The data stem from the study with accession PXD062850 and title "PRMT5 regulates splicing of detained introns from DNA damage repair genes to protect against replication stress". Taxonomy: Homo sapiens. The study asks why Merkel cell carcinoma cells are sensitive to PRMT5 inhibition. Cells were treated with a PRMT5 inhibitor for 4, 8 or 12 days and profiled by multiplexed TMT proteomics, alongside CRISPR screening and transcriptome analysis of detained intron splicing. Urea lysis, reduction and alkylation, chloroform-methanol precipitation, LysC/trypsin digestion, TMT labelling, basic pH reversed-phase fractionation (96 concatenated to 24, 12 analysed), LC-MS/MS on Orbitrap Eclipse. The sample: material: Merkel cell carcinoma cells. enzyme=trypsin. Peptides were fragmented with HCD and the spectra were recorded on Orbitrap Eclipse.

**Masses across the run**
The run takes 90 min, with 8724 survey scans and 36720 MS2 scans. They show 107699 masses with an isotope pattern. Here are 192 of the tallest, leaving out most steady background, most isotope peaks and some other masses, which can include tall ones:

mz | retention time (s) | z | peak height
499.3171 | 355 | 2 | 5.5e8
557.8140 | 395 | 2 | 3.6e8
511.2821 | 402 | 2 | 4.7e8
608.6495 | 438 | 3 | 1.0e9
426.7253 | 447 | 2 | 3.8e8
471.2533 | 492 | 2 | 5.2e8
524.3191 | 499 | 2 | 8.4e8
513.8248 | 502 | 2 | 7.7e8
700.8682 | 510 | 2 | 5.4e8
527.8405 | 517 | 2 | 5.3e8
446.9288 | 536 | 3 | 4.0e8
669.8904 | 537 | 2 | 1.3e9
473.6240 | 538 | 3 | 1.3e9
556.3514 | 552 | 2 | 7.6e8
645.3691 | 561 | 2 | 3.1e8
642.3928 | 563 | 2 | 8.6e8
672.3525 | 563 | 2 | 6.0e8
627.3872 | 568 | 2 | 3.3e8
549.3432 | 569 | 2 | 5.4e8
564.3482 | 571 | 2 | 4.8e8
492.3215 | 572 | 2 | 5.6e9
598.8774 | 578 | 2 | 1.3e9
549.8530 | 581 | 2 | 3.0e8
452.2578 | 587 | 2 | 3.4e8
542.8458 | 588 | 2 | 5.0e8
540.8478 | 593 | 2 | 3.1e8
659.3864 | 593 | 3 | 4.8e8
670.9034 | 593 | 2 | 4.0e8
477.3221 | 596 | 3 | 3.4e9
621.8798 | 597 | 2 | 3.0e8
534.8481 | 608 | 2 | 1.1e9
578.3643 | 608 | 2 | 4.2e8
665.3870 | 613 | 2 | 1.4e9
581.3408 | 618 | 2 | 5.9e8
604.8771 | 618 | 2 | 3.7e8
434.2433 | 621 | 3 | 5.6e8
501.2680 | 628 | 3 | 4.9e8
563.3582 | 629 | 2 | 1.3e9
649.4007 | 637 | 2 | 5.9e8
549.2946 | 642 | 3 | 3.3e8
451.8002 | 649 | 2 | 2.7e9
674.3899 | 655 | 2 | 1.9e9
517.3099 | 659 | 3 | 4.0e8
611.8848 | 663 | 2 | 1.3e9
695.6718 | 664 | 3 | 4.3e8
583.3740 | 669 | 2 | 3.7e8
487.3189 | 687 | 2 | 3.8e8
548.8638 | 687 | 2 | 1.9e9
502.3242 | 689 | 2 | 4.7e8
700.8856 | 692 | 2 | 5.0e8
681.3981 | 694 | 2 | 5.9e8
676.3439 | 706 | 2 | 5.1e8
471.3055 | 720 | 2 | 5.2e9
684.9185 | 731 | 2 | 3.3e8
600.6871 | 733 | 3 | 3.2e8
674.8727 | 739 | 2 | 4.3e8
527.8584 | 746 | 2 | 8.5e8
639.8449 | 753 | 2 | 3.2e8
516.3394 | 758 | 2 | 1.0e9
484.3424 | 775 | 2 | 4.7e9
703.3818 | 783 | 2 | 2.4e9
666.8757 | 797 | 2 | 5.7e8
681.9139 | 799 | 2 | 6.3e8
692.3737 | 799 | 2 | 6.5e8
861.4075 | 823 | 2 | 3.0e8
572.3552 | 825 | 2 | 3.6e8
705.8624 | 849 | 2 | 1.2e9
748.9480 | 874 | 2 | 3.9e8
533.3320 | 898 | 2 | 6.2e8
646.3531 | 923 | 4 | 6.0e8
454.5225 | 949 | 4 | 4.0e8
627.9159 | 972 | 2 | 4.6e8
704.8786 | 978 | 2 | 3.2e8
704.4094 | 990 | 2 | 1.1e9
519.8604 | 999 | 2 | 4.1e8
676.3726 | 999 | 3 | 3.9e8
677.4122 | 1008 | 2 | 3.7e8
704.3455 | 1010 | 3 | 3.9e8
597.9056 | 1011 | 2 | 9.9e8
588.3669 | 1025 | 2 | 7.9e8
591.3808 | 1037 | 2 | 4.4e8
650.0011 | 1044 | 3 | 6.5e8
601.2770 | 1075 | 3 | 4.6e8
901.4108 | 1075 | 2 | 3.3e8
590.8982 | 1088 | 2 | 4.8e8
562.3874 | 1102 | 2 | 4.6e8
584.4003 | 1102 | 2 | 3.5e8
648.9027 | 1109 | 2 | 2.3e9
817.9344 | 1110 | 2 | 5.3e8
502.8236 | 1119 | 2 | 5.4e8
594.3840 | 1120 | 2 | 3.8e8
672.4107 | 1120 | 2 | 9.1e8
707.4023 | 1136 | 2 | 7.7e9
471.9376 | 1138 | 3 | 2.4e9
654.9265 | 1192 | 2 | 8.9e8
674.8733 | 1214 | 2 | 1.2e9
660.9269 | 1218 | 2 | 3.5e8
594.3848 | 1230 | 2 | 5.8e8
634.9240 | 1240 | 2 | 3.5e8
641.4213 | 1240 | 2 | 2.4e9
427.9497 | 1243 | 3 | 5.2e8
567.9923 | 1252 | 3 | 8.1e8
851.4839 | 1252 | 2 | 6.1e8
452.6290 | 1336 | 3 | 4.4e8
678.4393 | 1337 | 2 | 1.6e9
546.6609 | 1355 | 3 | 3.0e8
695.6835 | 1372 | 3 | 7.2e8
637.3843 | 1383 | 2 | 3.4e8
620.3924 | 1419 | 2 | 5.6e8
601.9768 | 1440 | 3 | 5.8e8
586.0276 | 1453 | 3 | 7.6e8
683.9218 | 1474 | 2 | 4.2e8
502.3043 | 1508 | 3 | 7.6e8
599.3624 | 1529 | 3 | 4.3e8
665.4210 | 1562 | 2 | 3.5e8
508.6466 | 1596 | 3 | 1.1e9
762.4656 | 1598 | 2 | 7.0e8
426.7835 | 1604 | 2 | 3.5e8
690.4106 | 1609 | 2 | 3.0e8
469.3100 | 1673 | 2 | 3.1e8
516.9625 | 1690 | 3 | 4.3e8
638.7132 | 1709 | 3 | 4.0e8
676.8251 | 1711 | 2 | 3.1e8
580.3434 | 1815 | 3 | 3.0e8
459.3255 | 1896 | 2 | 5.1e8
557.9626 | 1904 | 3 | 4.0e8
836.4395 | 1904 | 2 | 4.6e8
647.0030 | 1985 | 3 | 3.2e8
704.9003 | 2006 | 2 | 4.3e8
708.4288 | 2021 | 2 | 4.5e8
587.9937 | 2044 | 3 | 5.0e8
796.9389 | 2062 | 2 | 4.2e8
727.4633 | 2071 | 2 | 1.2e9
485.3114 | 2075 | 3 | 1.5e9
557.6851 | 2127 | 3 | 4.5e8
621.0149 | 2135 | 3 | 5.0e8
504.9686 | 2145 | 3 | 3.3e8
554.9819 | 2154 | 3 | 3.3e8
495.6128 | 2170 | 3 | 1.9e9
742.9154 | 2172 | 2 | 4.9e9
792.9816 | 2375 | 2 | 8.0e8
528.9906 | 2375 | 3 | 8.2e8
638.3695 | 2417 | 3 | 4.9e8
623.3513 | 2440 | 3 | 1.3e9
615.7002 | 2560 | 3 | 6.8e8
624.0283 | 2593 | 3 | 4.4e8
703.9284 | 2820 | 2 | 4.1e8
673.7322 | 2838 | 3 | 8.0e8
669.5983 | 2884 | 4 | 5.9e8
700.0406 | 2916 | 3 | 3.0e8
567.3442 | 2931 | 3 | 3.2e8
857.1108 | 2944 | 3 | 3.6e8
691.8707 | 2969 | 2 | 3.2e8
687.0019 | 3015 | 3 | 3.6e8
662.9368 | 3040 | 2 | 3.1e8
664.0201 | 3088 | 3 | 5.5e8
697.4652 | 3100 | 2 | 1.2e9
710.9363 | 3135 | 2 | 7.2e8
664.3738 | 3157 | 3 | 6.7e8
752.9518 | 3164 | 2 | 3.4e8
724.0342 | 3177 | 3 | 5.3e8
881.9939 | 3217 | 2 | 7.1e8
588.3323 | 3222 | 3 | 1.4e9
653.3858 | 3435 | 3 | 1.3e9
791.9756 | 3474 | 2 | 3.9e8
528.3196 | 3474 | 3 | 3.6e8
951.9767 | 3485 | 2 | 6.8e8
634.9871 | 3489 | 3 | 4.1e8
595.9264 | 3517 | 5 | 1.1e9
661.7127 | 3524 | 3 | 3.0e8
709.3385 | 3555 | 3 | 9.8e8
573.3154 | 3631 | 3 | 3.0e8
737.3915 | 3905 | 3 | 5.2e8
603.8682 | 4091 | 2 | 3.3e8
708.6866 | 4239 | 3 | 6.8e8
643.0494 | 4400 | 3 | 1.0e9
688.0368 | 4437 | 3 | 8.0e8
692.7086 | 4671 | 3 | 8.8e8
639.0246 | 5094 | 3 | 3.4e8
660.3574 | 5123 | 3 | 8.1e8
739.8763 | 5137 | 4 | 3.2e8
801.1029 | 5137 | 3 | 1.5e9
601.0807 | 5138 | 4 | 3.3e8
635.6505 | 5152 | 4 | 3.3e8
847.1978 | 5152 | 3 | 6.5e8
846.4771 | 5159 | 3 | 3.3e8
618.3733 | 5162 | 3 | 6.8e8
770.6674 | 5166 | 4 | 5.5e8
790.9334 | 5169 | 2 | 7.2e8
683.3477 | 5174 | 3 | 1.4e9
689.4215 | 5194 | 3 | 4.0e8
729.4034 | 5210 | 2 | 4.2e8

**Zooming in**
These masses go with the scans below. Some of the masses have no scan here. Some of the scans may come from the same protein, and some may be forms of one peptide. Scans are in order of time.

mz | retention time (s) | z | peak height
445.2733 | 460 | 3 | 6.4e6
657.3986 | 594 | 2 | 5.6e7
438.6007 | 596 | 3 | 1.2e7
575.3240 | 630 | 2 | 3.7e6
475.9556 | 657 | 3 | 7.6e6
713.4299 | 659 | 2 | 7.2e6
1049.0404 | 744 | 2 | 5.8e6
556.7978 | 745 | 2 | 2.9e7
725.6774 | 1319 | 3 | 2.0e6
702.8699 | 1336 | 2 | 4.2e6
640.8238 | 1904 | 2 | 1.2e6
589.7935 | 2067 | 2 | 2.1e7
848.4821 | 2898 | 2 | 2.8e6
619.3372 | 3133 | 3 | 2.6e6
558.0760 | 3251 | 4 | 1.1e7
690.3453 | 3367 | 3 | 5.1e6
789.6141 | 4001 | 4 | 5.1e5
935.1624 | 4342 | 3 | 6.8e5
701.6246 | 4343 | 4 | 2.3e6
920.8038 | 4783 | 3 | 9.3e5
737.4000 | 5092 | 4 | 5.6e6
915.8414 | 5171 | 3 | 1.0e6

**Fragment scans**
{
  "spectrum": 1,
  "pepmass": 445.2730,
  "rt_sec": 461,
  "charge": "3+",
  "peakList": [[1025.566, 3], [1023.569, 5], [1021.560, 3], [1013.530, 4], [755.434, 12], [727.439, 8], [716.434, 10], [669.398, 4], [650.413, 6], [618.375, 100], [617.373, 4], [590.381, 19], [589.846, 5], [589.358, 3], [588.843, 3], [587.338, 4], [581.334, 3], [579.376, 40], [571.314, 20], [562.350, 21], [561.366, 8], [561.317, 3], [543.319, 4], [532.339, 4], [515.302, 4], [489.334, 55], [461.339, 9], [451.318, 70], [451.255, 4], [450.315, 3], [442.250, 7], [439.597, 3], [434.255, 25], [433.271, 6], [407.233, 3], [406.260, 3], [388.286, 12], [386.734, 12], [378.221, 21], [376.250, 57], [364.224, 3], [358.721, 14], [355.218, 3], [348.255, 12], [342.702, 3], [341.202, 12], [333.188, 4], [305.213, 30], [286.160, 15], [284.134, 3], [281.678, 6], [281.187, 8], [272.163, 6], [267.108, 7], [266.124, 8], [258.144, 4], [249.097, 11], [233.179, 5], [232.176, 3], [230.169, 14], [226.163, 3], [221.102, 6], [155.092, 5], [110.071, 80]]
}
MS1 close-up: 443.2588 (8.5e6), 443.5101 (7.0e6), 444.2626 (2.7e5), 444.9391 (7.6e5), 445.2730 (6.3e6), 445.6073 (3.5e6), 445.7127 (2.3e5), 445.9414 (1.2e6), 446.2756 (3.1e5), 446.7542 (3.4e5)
Call: [TMTpro]-ALQ[Deamidated]HAGK[TMTpro] (high, 95%)
Protein: Wings apart-like protein homolog (WAPL, Q7Z5K2)
Fragment matches: y1 (451.32), y1^2 (226.16), y3 (579.38), y4 (716.43), y4^2 (358.72), b1 (376.25), b2 (489.33), b3 (618.38), b4 (755.43), b4^2 (378.22), b6^2 (442.25), y3-18 (561.37), y3-17 (562.35), y3-17^2 (281.68), a1 (348.26), a2 (461.34), a3 (590.38), a4 (727.44), precursor-17^3 (439.60), int HAG (266.12), int Q[Deamidated]H (267.11), imm. H (110.07), cleaved tag (305.21)

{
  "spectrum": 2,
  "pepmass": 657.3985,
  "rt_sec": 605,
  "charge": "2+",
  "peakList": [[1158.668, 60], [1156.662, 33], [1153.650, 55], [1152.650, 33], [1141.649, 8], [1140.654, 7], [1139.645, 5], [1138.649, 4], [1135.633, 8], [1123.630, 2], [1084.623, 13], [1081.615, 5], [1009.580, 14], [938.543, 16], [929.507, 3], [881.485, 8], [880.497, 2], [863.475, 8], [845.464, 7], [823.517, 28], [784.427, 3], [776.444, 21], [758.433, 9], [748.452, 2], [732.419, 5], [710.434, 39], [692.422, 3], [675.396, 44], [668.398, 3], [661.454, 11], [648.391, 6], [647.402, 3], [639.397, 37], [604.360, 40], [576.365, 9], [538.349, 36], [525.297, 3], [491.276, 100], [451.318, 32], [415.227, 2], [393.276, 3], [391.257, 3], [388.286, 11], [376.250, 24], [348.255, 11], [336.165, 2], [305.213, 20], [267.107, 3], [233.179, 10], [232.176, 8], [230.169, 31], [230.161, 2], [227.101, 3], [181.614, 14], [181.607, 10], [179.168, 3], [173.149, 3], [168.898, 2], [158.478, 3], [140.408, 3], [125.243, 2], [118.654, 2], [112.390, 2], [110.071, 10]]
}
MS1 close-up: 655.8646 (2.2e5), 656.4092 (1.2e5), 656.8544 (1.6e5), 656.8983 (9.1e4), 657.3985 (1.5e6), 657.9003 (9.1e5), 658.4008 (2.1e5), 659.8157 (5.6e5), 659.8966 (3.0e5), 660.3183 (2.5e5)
Call: [TMTpro]-ADIATSK[TMTpro] (very high, 99%)
Protein: Wings apart-like protein homolog (WAPL, Q7Z5K2)
Fragment matches: y1 (451.32), y2 (538.35), y3 (639.40), y4 (710.43), y5 (823.52), y6 (938.54), b1 (376.25), b2 (491.28), b3 (604.36), b4 (675.40), b5 (776.44), b6 (863.48), y4-18 (692.42), b5-18 (758.43), b6-18 (845.46), a1 (348.26), a3 (576.37), a4 (647.40), a5 (748.45), precursor-18^2 (648.39), cleaved tag (305.21)

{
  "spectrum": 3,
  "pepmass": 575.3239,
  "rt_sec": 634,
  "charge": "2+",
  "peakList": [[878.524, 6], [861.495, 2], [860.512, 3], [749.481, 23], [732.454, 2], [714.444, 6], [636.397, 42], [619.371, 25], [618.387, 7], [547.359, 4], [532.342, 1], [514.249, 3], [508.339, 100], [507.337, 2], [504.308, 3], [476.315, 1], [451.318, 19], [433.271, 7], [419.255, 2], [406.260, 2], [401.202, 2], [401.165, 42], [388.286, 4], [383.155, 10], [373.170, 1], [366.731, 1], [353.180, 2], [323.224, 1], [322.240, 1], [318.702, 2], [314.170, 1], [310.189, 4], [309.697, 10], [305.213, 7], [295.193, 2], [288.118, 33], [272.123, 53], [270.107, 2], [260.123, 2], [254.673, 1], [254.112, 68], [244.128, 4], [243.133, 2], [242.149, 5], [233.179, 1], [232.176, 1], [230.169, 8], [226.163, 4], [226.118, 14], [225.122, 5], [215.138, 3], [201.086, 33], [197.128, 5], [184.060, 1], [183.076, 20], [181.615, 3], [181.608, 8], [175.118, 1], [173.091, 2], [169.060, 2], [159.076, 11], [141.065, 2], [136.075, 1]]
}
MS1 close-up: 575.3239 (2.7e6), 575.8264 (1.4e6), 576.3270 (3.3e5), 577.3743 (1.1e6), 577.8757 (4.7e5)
Call: [Acetyl]-ASAELQGK[TMTpro] (very high, 99%)
Protein: Protein phosphatase 1 regulatory subunit 21 (PPP1R21, Q6ZMI0)
Fragment matches: y1 (451.32), y2 (508.34), y3 (636.40), y4 (749.48), y5 (878.52), b2 (201.09), b3 (272.12), b4 (401.17), b5 (514.25), y3-18 (618.39), y3-17 (619.37), y4-17 (732.45), y4-17^2 (366.73), y5-18 (860.51), y5-17 (861.50), b2-18 (183.08), b3-18 (254.11), b4-18 (383.16), a2 (173.09), a3 (244.13), a4 (373.17), int SA-18 (141.07), int SA (159.08), int EL-28 (215.14), int EL-18 (225.12), int LQ (242.15), int EL (243.13), int SAE-18 (270.11), int SAE (288.12), int AEL (314.17), int SAEL (401.20), cleaved tag (305.21)

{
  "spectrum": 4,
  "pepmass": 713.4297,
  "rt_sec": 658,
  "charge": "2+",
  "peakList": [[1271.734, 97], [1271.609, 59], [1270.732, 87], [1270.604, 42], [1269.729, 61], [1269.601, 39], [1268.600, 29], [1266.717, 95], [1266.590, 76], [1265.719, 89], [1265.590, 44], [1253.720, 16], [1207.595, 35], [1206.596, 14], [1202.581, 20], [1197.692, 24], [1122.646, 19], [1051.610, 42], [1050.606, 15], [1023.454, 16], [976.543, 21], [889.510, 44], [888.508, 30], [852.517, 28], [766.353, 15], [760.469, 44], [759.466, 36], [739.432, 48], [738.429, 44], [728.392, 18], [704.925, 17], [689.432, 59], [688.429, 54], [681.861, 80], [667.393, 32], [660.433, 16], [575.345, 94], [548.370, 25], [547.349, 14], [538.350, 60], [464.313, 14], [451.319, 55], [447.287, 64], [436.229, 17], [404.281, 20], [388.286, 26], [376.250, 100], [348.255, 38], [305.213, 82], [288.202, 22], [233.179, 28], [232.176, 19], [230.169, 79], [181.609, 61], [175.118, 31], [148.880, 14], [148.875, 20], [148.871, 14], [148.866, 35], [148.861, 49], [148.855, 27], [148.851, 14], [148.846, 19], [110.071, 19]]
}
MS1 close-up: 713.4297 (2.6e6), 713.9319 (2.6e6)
Call: [TMTpro]-AAQLAESK[TMTpro] (very high, 99%)
Protein: Wings apart-like protein homolog (WAPL, Q7Z5K2)
Fragment matches: y1 (451.32), y2 (538.35), y3 (667.39), y4 (738.43), y7 (1050.61), b1 (376.25), b2 (447.29), b3 (575.35), b4 (688.43), b5 (759.47), b6 (888.51), a1 (348.26), a3 (547.35), a4 (660.43), cleaved tag (305.21)

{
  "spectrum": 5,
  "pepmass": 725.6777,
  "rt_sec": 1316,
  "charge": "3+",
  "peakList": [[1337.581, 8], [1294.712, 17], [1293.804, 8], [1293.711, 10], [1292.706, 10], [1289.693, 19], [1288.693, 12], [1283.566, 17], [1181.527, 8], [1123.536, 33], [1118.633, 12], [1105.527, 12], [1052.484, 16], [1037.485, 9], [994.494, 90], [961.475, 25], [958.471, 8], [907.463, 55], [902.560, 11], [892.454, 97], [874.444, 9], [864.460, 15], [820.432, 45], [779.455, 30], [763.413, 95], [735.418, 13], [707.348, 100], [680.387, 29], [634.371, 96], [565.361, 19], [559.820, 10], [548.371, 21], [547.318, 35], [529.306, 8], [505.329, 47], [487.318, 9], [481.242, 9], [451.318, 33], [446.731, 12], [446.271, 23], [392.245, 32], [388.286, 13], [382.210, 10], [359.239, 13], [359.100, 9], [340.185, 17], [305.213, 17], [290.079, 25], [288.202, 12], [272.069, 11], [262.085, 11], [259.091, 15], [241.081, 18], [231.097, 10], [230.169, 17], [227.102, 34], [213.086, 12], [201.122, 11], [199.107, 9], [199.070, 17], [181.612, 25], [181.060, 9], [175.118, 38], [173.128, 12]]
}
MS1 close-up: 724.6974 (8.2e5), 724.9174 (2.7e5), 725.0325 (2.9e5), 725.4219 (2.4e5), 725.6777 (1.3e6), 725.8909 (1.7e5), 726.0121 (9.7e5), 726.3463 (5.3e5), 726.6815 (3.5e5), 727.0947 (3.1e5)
Call: [TMTpro]-SLEEEC[Carbamidomethyl]ESSLC[Carbamidomethyl]TSALR (very high, 99%)
Protein: Protein phosphatase 1 regulatory subunit 21 (PPP1R21, Q6ZMI0)
Fragment matches: y1 (175.12), y2 (288.20), y3 (359.24), y4 (446.27), y5 (547.32), y6 (707.35), y7 (820.43), y8 (907.46), y9 (994.49), y10 (1123.54), y11 (1283.57), b1 (392.25), b2 (505.33), b3 (634.37), b4 (763.41), b5 (892.45), b6 (1052.48), b7 (1181.53), y5-18 (529.31), y10-18 (1105.53), b2-18 (487.32), b5-18 (874.44), b9-18 (1337.58), a4 (735.42), a5 (864.46), int SL-28 (173.13), int SL (201.12), int EE-28 (231.10), int EE-18 (241.08), int EE (259.09), int C[Carbamidomethyl]T (262.09), int EC[Carbamidomethyl]-18 (272.07), int EC[Carbamidomethyl] (290.08), cleaved tag (305.21)

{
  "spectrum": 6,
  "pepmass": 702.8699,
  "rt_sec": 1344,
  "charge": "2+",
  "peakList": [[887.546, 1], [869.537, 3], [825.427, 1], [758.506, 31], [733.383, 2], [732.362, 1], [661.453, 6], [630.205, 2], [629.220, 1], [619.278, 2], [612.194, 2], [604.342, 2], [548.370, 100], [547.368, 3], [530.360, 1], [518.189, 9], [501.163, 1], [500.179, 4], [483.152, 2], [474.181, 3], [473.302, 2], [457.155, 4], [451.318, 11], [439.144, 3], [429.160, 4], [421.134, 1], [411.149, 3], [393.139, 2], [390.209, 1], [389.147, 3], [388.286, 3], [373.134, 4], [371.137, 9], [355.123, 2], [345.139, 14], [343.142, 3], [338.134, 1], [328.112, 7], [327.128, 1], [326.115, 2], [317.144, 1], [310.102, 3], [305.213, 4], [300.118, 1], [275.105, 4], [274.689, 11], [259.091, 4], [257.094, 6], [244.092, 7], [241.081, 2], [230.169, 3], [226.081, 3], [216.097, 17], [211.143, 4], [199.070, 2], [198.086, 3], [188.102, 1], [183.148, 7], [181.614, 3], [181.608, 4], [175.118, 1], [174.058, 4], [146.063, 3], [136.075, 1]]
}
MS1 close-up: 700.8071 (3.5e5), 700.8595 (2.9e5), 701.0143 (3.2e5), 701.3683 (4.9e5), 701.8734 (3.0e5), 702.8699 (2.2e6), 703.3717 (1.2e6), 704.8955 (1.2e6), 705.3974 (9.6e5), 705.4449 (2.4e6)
Call: [Acetyl]-MTNEEPLPK[TMTpro] (very high, 99%)
Protein: Pre-mRNA-splicing regulator WTAP (WTAP, Q15007)
Fragment matches: y1 (451.32), y2 (548.37), y3 (661.45), y4 (758.51), y5 (887.55), b1 (174.06), b2 (275.11), b3 (389.15), b4 (518.19), y2-18 (530.36), y5-18 (869.54), b2-18 (257.09), b3-18 (371.14), b4-18 (500.18), b4-17 (501.16), b5-18 (629.22), b5-17 (630.21), a1 (146.06), int PL-28 (183.15), int TN-28 (188.10), int TN-18 (198.09), int PL (211.14), int TN (216.10), int NE-18 (226.08), int EE-18 (241.08), int NE (244.09), int EE (259.09), int TNE-18 (327.13), int TNE (345.14), int NEE-18 (355.12), int NEE (373.13), int TNEE (474.18), cleaved tag (305.21)

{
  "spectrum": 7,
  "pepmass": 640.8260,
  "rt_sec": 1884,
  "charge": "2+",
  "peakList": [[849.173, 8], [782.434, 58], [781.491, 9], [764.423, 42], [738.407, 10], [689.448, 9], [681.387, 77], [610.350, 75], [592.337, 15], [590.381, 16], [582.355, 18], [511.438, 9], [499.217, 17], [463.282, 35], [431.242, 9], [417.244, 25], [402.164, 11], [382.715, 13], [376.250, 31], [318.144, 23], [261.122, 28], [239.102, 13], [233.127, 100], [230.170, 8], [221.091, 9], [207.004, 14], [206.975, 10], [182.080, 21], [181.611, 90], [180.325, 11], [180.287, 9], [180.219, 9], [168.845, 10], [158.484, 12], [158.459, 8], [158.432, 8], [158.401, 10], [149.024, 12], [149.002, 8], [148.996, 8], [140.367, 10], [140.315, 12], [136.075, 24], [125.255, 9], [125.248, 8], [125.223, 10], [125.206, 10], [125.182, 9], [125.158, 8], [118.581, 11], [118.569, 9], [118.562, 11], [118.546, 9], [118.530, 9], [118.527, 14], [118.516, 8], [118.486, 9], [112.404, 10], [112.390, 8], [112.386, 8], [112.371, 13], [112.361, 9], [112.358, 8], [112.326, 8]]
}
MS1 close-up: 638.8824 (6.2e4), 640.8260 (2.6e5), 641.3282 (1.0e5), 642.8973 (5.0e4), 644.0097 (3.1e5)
Call: [TMTpro]-ASFATPYGY (very high, 99%)
Protein: Probable bifunctional dTTP/UTP pyrophosphatase/methyltransferase protein (ASMTL, O95671)
Fragment matches: y1 (182.08), y2 (239.10), y3 (402.16), y4 (499.22), b1 (376.25), b2 (463.28), b3 (610.35), b4 (681.39), b5 (782.43), y2-18 (221.09), b3-18 (592.34), b5-18 (764.42), a3 (582.36), int PYG (318.14), imm. Y (136.08)

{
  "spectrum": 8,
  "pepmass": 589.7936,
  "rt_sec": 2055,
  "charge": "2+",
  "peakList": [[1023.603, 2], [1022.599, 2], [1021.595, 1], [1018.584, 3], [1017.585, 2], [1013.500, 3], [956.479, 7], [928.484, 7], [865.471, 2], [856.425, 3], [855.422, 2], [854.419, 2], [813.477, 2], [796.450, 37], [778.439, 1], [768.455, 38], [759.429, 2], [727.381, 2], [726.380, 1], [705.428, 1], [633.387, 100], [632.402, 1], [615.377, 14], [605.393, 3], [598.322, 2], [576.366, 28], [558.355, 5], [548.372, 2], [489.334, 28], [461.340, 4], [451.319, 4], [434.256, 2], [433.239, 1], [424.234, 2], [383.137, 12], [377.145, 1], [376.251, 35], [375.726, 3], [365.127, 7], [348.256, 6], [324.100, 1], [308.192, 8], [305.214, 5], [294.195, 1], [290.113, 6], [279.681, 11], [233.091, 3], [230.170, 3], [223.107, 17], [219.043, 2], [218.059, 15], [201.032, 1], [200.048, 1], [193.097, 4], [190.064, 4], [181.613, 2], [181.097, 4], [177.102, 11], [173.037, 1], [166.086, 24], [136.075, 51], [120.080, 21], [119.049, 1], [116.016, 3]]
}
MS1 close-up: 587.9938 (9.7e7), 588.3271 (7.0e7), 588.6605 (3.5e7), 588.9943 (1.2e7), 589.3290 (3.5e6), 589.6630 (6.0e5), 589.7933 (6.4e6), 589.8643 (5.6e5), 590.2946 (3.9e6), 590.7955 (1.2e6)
Call: [TMTpro]-ALSGYC[Carbamidomethyl]GF (very high, 99%)
Protein: Coatomer subunit beta (COPB1, P53618)
Fragment matches: y1 (166.09), y2 (223.11), y3 (383.14), b1 (376.25), b2 (489.33), b3 (576.37), b4 (633.39), b5 (796.45), b6 (956.48), b7 (1013.50), y3-18 (365.13), b3-18 (558.36), b4-18 (615.38), b5-18 (778.44), a1 (348.26), a2 (461.34), a3 (548.37), a4 (605.39), a5 (768.46), a6 (928.48), int C[Carbamidomethyl]G-28 (190.06), int C[Carbamidomethyl]G (218.06), int YC[Carbamidomethyl] (324.10), imm. F (120.08), imm. Y (136.08), cleaved tag (305.21)

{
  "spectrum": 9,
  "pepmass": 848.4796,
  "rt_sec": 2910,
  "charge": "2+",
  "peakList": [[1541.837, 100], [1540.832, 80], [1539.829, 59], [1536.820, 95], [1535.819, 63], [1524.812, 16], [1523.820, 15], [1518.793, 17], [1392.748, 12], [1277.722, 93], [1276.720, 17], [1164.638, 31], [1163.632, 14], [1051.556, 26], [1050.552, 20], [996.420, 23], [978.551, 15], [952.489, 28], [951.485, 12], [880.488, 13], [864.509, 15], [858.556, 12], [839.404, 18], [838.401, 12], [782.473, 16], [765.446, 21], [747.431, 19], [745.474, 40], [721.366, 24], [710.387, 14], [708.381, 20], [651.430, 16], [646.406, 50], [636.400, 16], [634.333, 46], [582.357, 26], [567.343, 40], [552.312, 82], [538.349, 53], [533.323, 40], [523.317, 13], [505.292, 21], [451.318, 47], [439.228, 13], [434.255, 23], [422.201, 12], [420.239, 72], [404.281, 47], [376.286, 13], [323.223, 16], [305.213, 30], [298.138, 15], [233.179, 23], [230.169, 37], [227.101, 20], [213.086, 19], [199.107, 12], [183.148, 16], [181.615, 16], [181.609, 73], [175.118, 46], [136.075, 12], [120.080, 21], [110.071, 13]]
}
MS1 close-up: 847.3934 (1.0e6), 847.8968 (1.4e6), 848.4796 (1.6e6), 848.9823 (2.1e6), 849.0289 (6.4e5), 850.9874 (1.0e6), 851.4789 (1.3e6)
Call: [TMTpro]-DIIVIGNDITYR (very high, 99%)
Protein: Acetyl-CoA carboxylase 1 (ACACA, Q13085)
Fragment matches: y1 (175.12), y3 (439.23), y4 (552.31), y7 (838.40), y8 (951.49), y9 (1050.55), y10 (1163.63), y11 (1276.72), b1 (420.24), b2 (533.32), b3 (646.41), b4 (745.47), b5 (858.56), y3-17 (422.20), imm. Y (136.08), cleaved tag (305.21)

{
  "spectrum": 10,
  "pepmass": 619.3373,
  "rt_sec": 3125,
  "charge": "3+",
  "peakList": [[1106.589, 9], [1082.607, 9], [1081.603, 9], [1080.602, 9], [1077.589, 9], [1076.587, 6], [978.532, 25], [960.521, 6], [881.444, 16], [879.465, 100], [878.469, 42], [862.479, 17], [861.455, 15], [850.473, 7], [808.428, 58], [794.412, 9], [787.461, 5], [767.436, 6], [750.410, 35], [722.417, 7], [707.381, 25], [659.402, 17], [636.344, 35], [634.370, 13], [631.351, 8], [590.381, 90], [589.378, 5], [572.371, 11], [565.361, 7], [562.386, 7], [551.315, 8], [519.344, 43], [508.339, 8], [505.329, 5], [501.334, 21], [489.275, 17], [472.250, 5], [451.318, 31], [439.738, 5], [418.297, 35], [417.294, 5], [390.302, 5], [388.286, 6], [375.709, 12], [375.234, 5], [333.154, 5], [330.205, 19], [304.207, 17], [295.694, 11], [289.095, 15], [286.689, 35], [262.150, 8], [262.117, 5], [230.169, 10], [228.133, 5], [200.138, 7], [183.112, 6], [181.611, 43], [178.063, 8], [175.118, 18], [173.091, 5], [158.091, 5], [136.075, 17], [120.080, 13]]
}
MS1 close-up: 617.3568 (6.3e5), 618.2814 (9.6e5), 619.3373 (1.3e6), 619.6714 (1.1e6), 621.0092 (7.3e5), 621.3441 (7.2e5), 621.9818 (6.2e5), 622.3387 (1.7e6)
Call: [TMTpro]-LTAC[Carbamidomethyl]QVATAFNLSR (very high, 99%)
Protein: Probable bifunctional dTTP/UTP pyrophosphatase/methyltransferase protein (ASMTL, O95671)
Fragment matches: y1 (175.12), y2 (262.15), y3 (375.23), y4 (489.28), y5 (636.34), y6 (707.38), y7 (808.43), y8 (879.47), y9 (978.53), y10 (1106.59), b1 (418.30), b2 (519.34), b3 (590.38), b4 (750.41), b5 (878.47), y1-17 (158.09), y4-17 (472.25), b2-18 (501.33), b3-18 (572.37), a1 (390.30), a3 (562.39), a4 (722.42), a5 (850.47), int TA (173.09), int QV-28 (200.14), int QV (228.13), int FN (262.12), int C[Carbamidomethyl]Q (289.10), int AFN (333.15), imm. F (120.08)

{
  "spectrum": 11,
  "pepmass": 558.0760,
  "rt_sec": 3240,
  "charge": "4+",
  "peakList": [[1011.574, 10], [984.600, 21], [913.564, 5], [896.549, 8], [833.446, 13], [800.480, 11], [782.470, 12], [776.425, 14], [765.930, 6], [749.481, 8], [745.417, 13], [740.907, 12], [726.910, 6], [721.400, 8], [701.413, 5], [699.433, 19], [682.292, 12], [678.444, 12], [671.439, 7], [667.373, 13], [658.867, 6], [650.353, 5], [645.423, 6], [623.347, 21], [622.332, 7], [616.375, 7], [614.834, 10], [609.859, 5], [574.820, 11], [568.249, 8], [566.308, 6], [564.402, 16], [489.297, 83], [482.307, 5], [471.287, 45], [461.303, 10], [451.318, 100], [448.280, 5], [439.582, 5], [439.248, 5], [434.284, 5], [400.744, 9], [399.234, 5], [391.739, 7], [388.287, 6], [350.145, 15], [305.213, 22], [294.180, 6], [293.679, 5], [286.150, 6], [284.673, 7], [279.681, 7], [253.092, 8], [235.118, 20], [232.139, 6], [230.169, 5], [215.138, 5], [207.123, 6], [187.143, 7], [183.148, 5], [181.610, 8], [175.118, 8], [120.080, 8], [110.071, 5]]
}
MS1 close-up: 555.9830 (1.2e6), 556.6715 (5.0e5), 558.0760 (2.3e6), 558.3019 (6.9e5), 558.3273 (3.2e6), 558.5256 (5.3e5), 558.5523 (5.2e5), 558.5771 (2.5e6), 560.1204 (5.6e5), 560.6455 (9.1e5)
Call: [TMTpro]-PSPLTLAPHDFANIK[TMTpro] (very high, 99%)
Protein: Coatomer subunit beta (COPB1, P53618)
Fragment matches: y1 (451.32), y2 (564.40), y3 (678.44), y4 (749.48), y5 (896.55), y6 (1011.57), y7^2 (574.82), y8^2 (623.35), y9^2 (658.87), y9^3 (439.58), y11^2 (765.93), b2 (489.30), b4 (699.43), b5 (800.48), b6 (913.56), b7 (984.60), b9^2 (609.86), b10^2 (667.37), b11^2 (740.91), b12^2 (776.43), b13^2 (833.45), y7-17^2 (566.31), y8-17^2 (614.83), y9-17^2 (650.35), b2-18 (471.29), b5-18 (782.47), a2 (461.30), a4 (671.44), int LT-28 (187.14), int PH-28 (207.12), int LT (215.14), int PH (235.12), int HD (253.09), int PHD (350.15), int PHDFA (568.25), int PHDFAN (682.29), imm. H (110.07), imm. F (120.08), cleaved tag (305.21)

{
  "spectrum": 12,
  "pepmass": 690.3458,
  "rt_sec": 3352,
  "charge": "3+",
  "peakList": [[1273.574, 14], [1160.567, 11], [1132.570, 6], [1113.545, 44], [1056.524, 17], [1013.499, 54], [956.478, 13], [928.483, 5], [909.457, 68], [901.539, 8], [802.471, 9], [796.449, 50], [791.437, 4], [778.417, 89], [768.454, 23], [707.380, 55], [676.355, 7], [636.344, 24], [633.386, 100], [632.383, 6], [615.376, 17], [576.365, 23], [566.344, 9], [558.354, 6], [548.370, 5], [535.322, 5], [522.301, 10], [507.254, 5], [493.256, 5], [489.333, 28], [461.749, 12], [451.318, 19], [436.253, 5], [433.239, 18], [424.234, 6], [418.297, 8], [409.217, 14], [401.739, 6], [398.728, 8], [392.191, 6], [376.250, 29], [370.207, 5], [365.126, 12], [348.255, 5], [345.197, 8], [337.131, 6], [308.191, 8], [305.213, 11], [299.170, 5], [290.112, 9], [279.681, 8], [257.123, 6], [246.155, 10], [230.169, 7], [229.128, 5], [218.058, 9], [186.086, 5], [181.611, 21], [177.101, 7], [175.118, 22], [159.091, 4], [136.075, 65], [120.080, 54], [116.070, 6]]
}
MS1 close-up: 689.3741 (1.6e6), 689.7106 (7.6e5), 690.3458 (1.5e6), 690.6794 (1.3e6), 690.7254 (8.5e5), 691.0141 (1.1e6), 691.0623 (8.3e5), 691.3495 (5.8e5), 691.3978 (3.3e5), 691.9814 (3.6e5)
Relative to scan 8, this peptide measures about 890.44 Da heavier. The peaks in common include scan 8's b1, b2, b3, b4, b5, b6 and b7. Shifted by that mass: scan 8's y1 to 1056.52 (y9 here), y2 to 1113.55 (y10 here), y3 to 1273.57 (y11 here).
Call: [TMTpro]-ALSGYC[Carbamidomethyl]GFMAANLYAR (very high, 99%)
Protein: Coatomer subunit beta (COPB1, P53618)
Fragment matches: y1 (175.12), y2 (246.16), y3 (409.22), y4 (522.30), y5 (636.34), y6 (707.38), y7 (778.42), y8 (909.46), y9 (1056.52), y10 (1113.55), y11 (1273.57), b1 (376.25), b2 (489.33), b3 (576.37), b4 (633.39), b5 (796.45), b6 (956.48), b7 (1013.50), b8 (1160.57), y2-17 (229.13), y3-17 (392.19), b3-18 (558.35), b4-18 (615.38), a1 (348.26), a3 (548.37), a5 (768.45), a6 (928.48), a8 (1132.57), int AN (186.09), int C[Carbamidomethyl]G (218.06), int AAN (257.12), int ANL (299.17), int C[Carbamidomethyl]GF (365.13), int AANL (370.21), imm. F (120.08), imm. Y (136.08), cleaved tag (305.21)

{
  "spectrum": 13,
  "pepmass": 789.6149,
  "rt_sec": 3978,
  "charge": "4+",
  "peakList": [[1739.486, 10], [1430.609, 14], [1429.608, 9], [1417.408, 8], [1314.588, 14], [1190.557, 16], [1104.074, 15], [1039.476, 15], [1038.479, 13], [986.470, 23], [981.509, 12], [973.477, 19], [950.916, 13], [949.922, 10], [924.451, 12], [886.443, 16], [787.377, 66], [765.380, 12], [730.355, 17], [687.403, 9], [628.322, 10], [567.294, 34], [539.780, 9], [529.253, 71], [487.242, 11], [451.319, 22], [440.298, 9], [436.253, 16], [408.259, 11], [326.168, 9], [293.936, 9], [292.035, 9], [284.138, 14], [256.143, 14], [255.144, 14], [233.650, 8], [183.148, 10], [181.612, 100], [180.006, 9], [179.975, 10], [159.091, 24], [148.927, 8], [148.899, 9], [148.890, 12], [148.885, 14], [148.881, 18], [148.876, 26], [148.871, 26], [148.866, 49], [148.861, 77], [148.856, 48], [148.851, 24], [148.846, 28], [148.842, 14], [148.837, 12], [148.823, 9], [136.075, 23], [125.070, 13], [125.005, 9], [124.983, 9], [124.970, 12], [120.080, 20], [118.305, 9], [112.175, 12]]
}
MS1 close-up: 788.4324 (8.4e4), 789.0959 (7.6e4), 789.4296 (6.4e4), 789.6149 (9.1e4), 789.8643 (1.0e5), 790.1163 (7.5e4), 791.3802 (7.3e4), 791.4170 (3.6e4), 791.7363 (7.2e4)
Call: [TMTpro]-MMYGVSPWGDSPIDFEDSAHVPC[Carbamidomethyl]PR picked at isotope +1 (very high, 99%)
Protein: Acetyl-CoA carboxylase 1 (ACACA, Q13085)
Fragment matches: y4 (529.25), y5 (628.32), y6 (765.38), y9 (1038.48), y11 (1314.59), y12 (1429.61), y17^2 (949.92), b1 (436.25), b2 (567.29), b3 (730.36), b4 (787.38), b5 (886.44), b6 (973.48), y2-17 (255.14), a1 (408.26), int PID (326.17), imm. F (120.08), imm. Y (136.08), imm. W (159.09), y9 isotope (1039.48), y12 isotope (1430.61)

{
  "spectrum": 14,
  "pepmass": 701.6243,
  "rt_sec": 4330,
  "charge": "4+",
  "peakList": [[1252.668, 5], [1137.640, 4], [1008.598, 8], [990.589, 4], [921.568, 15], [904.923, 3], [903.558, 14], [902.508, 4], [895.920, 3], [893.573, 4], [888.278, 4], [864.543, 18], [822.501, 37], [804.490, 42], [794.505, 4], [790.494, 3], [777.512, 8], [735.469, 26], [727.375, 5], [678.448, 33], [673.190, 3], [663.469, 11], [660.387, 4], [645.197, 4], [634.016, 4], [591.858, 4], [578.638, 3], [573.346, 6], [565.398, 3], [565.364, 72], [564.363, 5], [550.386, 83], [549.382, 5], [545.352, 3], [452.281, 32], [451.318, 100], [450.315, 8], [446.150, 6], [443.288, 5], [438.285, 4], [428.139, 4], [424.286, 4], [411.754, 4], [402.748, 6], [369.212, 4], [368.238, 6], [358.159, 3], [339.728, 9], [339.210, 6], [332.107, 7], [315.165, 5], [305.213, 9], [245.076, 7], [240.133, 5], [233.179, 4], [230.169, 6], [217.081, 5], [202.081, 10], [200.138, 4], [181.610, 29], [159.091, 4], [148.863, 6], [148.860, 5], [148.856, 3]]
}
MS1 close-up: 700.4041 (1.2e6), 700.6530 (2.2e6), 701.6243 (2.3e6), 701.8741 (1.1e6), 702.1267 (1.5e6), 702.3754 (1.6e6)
Call: [TMTpro]-FIIGSVSEDNSEDEISNLVK[TMTpro] (very high, 99%)
Protein: Acetyl-CoA carboxylase 1 (ACACA, Q13085)
Fragment matches: y1 (451.32), y2 (550.39), y3 (663.47), y4 (777.51), y5 (864.54), b1 (452.28), b2 (565.36), b3 (678.45), b4 (735.47), b5 (822.50), b6 (921.57), b7 (1008.60), b8 (1137.64), b9 (1252.67), b5-18 (804.49), b6-18 (903.56), b7-18 (990.59), a1 (424.29), a5 (794.51), a6 (893.57), int NS (202.08), int SE (217.08), int ED (245.08), int ISN (315.17), int SED (332.11), int DEI (358.16), int SEDN (446.15), cleaved tag (305.21)

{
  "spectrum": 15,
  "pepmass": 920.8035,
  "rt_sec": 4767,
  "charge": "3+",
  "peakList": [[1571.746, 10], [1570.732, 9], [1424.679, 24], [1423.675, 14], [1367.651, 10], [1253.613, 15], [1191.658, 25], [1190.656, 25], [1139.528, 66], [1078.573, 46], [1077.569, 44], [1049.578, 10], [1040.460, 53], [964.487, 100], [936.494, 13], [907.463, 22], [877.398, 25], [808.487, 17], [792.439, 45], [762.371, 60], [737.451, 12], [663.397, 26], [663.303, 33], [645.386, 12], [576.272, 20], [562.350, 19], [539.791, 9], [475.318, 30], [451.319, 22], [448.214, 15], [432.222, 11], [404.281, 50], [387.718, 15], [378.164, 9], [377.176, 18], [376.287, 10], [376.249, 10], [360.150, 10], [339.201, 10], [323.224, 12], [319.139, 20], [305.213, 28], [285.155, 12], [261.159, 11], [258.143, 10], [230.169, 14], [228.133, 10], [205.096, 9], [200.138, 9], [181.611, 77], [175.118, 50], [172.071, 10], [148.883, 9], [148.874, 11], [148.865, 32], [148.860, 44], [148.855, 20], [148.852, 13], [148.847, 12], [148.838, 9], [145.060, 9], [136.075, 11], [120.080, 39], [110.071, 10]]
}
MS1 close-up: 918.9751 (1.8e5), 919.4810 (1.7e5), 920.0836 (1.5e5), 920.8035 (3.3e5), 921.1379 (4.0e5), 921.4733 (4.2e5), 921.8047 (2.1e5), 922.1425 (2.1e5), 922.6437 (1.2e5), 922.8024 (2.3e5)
Call: [TMTpro]-VASTEN[Deamidated]GIIFGNIVYDVSGAASDR (very high, 99%)
Protein: Coatomer subunit beta (COPB1, P53618)
Fragment matches: y1 (175.12), y3 (377.18), y4 (448.21), y6 (576.27), y7 (663.30), y8 (762.37), y9 (877.40), y10 (1040.46), y11 (1139.53), y14 (1423.68), y15 (1570.73), b1 (404.28), b2 (475.32), b3 (562.35), b4 (663.40), b5 (792.44), b6 (907.46), b7 (964.49), b8 (1077.57), b9 (1190.66), y3-17 (360.15), b4-18 (645.39), a1 (376.29), a7 (936.49), a8 (1049.58), int SG (145.06), int GN (172.07), int NI-28 (200.14), int FG (205.10), int NI (228.13), int IF (261.16), int GNI (285.16), int FGN (319.14), int VYD (378.16), int IFGN (432.22), imm. F (120.08), imm. Y (136.08), cleaved tag (305.21), b8 isotope (1078.57), b9 isotope (1191.66), y14 isotope (1424.68), y15 isotope (1571.75)

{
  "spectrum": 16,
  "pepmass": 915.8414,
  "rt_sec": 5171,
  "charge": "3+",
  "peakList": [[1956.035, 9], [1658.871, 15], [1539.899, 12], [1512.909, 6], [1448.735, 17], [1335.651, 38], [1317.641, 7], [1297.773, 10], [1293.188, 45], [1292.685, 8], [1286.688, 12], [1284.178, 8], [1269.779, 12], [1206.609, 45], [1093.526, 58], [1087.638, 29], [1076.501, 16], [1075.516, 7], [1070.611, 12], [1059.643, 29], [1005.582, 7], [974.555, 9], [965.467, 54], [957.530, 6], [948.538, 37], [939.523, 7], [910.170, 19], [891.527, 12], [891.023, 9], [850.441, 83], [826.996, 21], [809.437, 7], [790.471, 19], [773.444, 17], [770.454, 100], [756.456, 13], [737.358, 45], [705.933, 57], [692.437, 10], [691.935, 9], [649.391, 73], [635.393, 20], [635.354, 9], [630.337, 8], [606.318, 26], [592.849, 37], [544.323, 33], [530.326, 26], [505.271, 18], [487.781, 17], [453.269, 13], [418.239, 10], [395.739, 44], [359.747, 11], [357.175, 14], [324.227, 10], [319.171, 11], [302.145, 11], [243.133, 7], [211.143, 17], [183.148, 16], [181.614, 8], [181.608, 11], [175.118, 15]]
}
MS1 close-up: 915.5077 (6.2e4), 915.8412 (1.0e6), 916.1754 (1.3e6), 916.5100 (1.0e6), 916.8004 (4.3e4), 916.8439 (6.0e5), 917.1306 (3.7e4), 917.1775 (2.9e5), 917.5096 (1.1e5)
Call: [TMTpro]-TLRDPSLPLLELQDIMTSVSGR (very high, 99%)
Protein: Acetyl-CoA carboxylase 1 (ACACA, Q13085)
Fragment matches: y1 (175.12), y3 (319.17), y4 (418.24), y5 (505.27), y6 (606.32), y7 (737.36), y8 (850.44), y9 (965.47), y10 (1093.53), y11 (1206.61), y12 (1335.65), y13 (1448.74), y15 (1658.87), y18 (1956.04), b4 (790.47), b4^2 (395.74), b6 (974.56), b6^2 (487.78), b7 (1087.64), b7^2 (544.32), b8^2 (592.85), b9 (1297.77), b9^2 (649.39), b10^2 (705.93), b11 (1539.90), b11^2 (770.45), b12^2 (827.00), b13^2 (891.02), b14^2 (948.54), y3-17 (302.15), y10-18 (1075.52), y10-17 (1076.50), y12-18 (1317.64), b4-17 (773.44), b6-17 (957.53), a7 (1059.64), a9 (1269.78), precursor-17^3 (910.17), int LP-28 (183.15), int LP (211.14), int LE (243.13), int LPL (324.23), int LQD (357.18), int PLLE (453.27), b13^2 isotope (891.53)

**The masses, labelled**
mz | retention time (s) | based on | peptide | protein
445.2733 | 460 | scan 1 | [TMTpro]-ALQ[Deamidated]HAGK[TMTpro] | WAPL
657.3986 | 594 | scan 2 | [TMTpro]-ADIATSK[TMTpro] | WAPL
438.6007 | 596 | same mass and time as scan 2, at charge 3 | [TMTpro]-ADIATSK[TMTpro] | WAPL
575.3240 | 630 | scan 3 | [Acetyl]-ASAELQGK[TMTpro] | PPP1R21
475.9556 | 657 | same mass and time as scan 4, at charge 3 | [TMTpro]-AAQLAESK[TMTpro] | WAPL
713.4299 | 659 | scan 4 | [TMTpro]-AAQLAESK[TMTpro] | WAPL
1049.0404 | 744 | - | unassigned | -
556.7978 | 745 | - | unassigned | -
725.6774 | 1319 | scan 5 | [TMTpro]-SLEEEC[Carbamidomethyl]ESSLC[Carbamidomethyl]TSALR | PPP1R21
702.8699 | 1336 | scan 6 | [Acetyl]-MTNEEPLPK[TMTpro] | WTAP
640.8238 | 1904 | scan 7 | [TMTpro]-ASFATPYGY | ASMTL
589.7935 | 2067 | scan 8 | [TMTpro]-ALSGYC[Carbamidomethyl]GF | COPB1
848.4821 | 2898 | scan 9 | [TMTpro]-DIIVIGNDITYR | ACACA
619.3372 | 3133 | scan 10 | [TMTpro]-LTAC[Carbamidomethyl]QVATAFNLSR | ASMTL
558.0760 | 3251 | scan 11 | [TMTpro]-PSPLTLAPHDFANIK[TMTpro] | COPB1
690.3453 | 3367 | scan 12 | [TMTpro]-ALSGYC[Carbamidomethyl]GFMAANLYAR | COPB1
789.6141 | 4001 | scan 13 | [TMTpro]-MMYGVSPWGDSPIDFEDSAHVPC[Carbamidomethyl]PR picked at isotope +1 | ACACA
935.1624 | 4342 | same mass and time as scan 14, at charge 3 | [TMTpro]-FIIGSVSEDNSEDEISNLVK[TMTpro] | ACACA
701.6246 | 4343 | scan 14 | [TMTpro]-FIIGSVSEDNSEDEISNLVK[TMTpro] | ACACA
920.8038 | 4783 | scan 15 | [TMTpro]-VASTEN[Deamidated]GIIFGNIVYDVSGAASDR | COPB1
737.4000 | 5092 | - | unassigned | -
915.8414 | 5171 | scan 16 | [TMTpro]-TLRDPSLPLLELQDIMTSVSGR | ACACA

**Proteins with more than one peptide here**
- Scans 1, 2 and 4: 3 peptides of Wings apart-like protein homolog (WAPL, Q7Z5K2). These scans cover residues 402-408, 1046-1053 and 1108-1114 of its 1190 residues.
- Scans 3 and 5: 2 peptides of Protein phosphatase 1 regulatory subunit 21 (PPP1R21, Q6ZMI0). These scans cover residues 2-9 and 363-378 of its 780 residues.
- Scans 7 and 10: 2 peptides of Probable bifunctional dTTP/UTP pyrophosphatase/methyltransferase protein (ASMTL, O95671). These scans cover residues 49-57 and 438-451 of its 621 residues.
- Scans 8, 11, 12 and 15: 4 peptides of Coatomer subunit beta (COPB1, P53618). These scans cover residues 772-786, 791-814 and 883-898 of its 953 residues.
- Scans 9, 13, 14 and 16: 4 peptides of Acetyl-CoA carboxylase 1 (ACACA, Q13085). These scans cover residues 19-38, 478-502, 888-909 and 1676-1687 of its 2346 residues.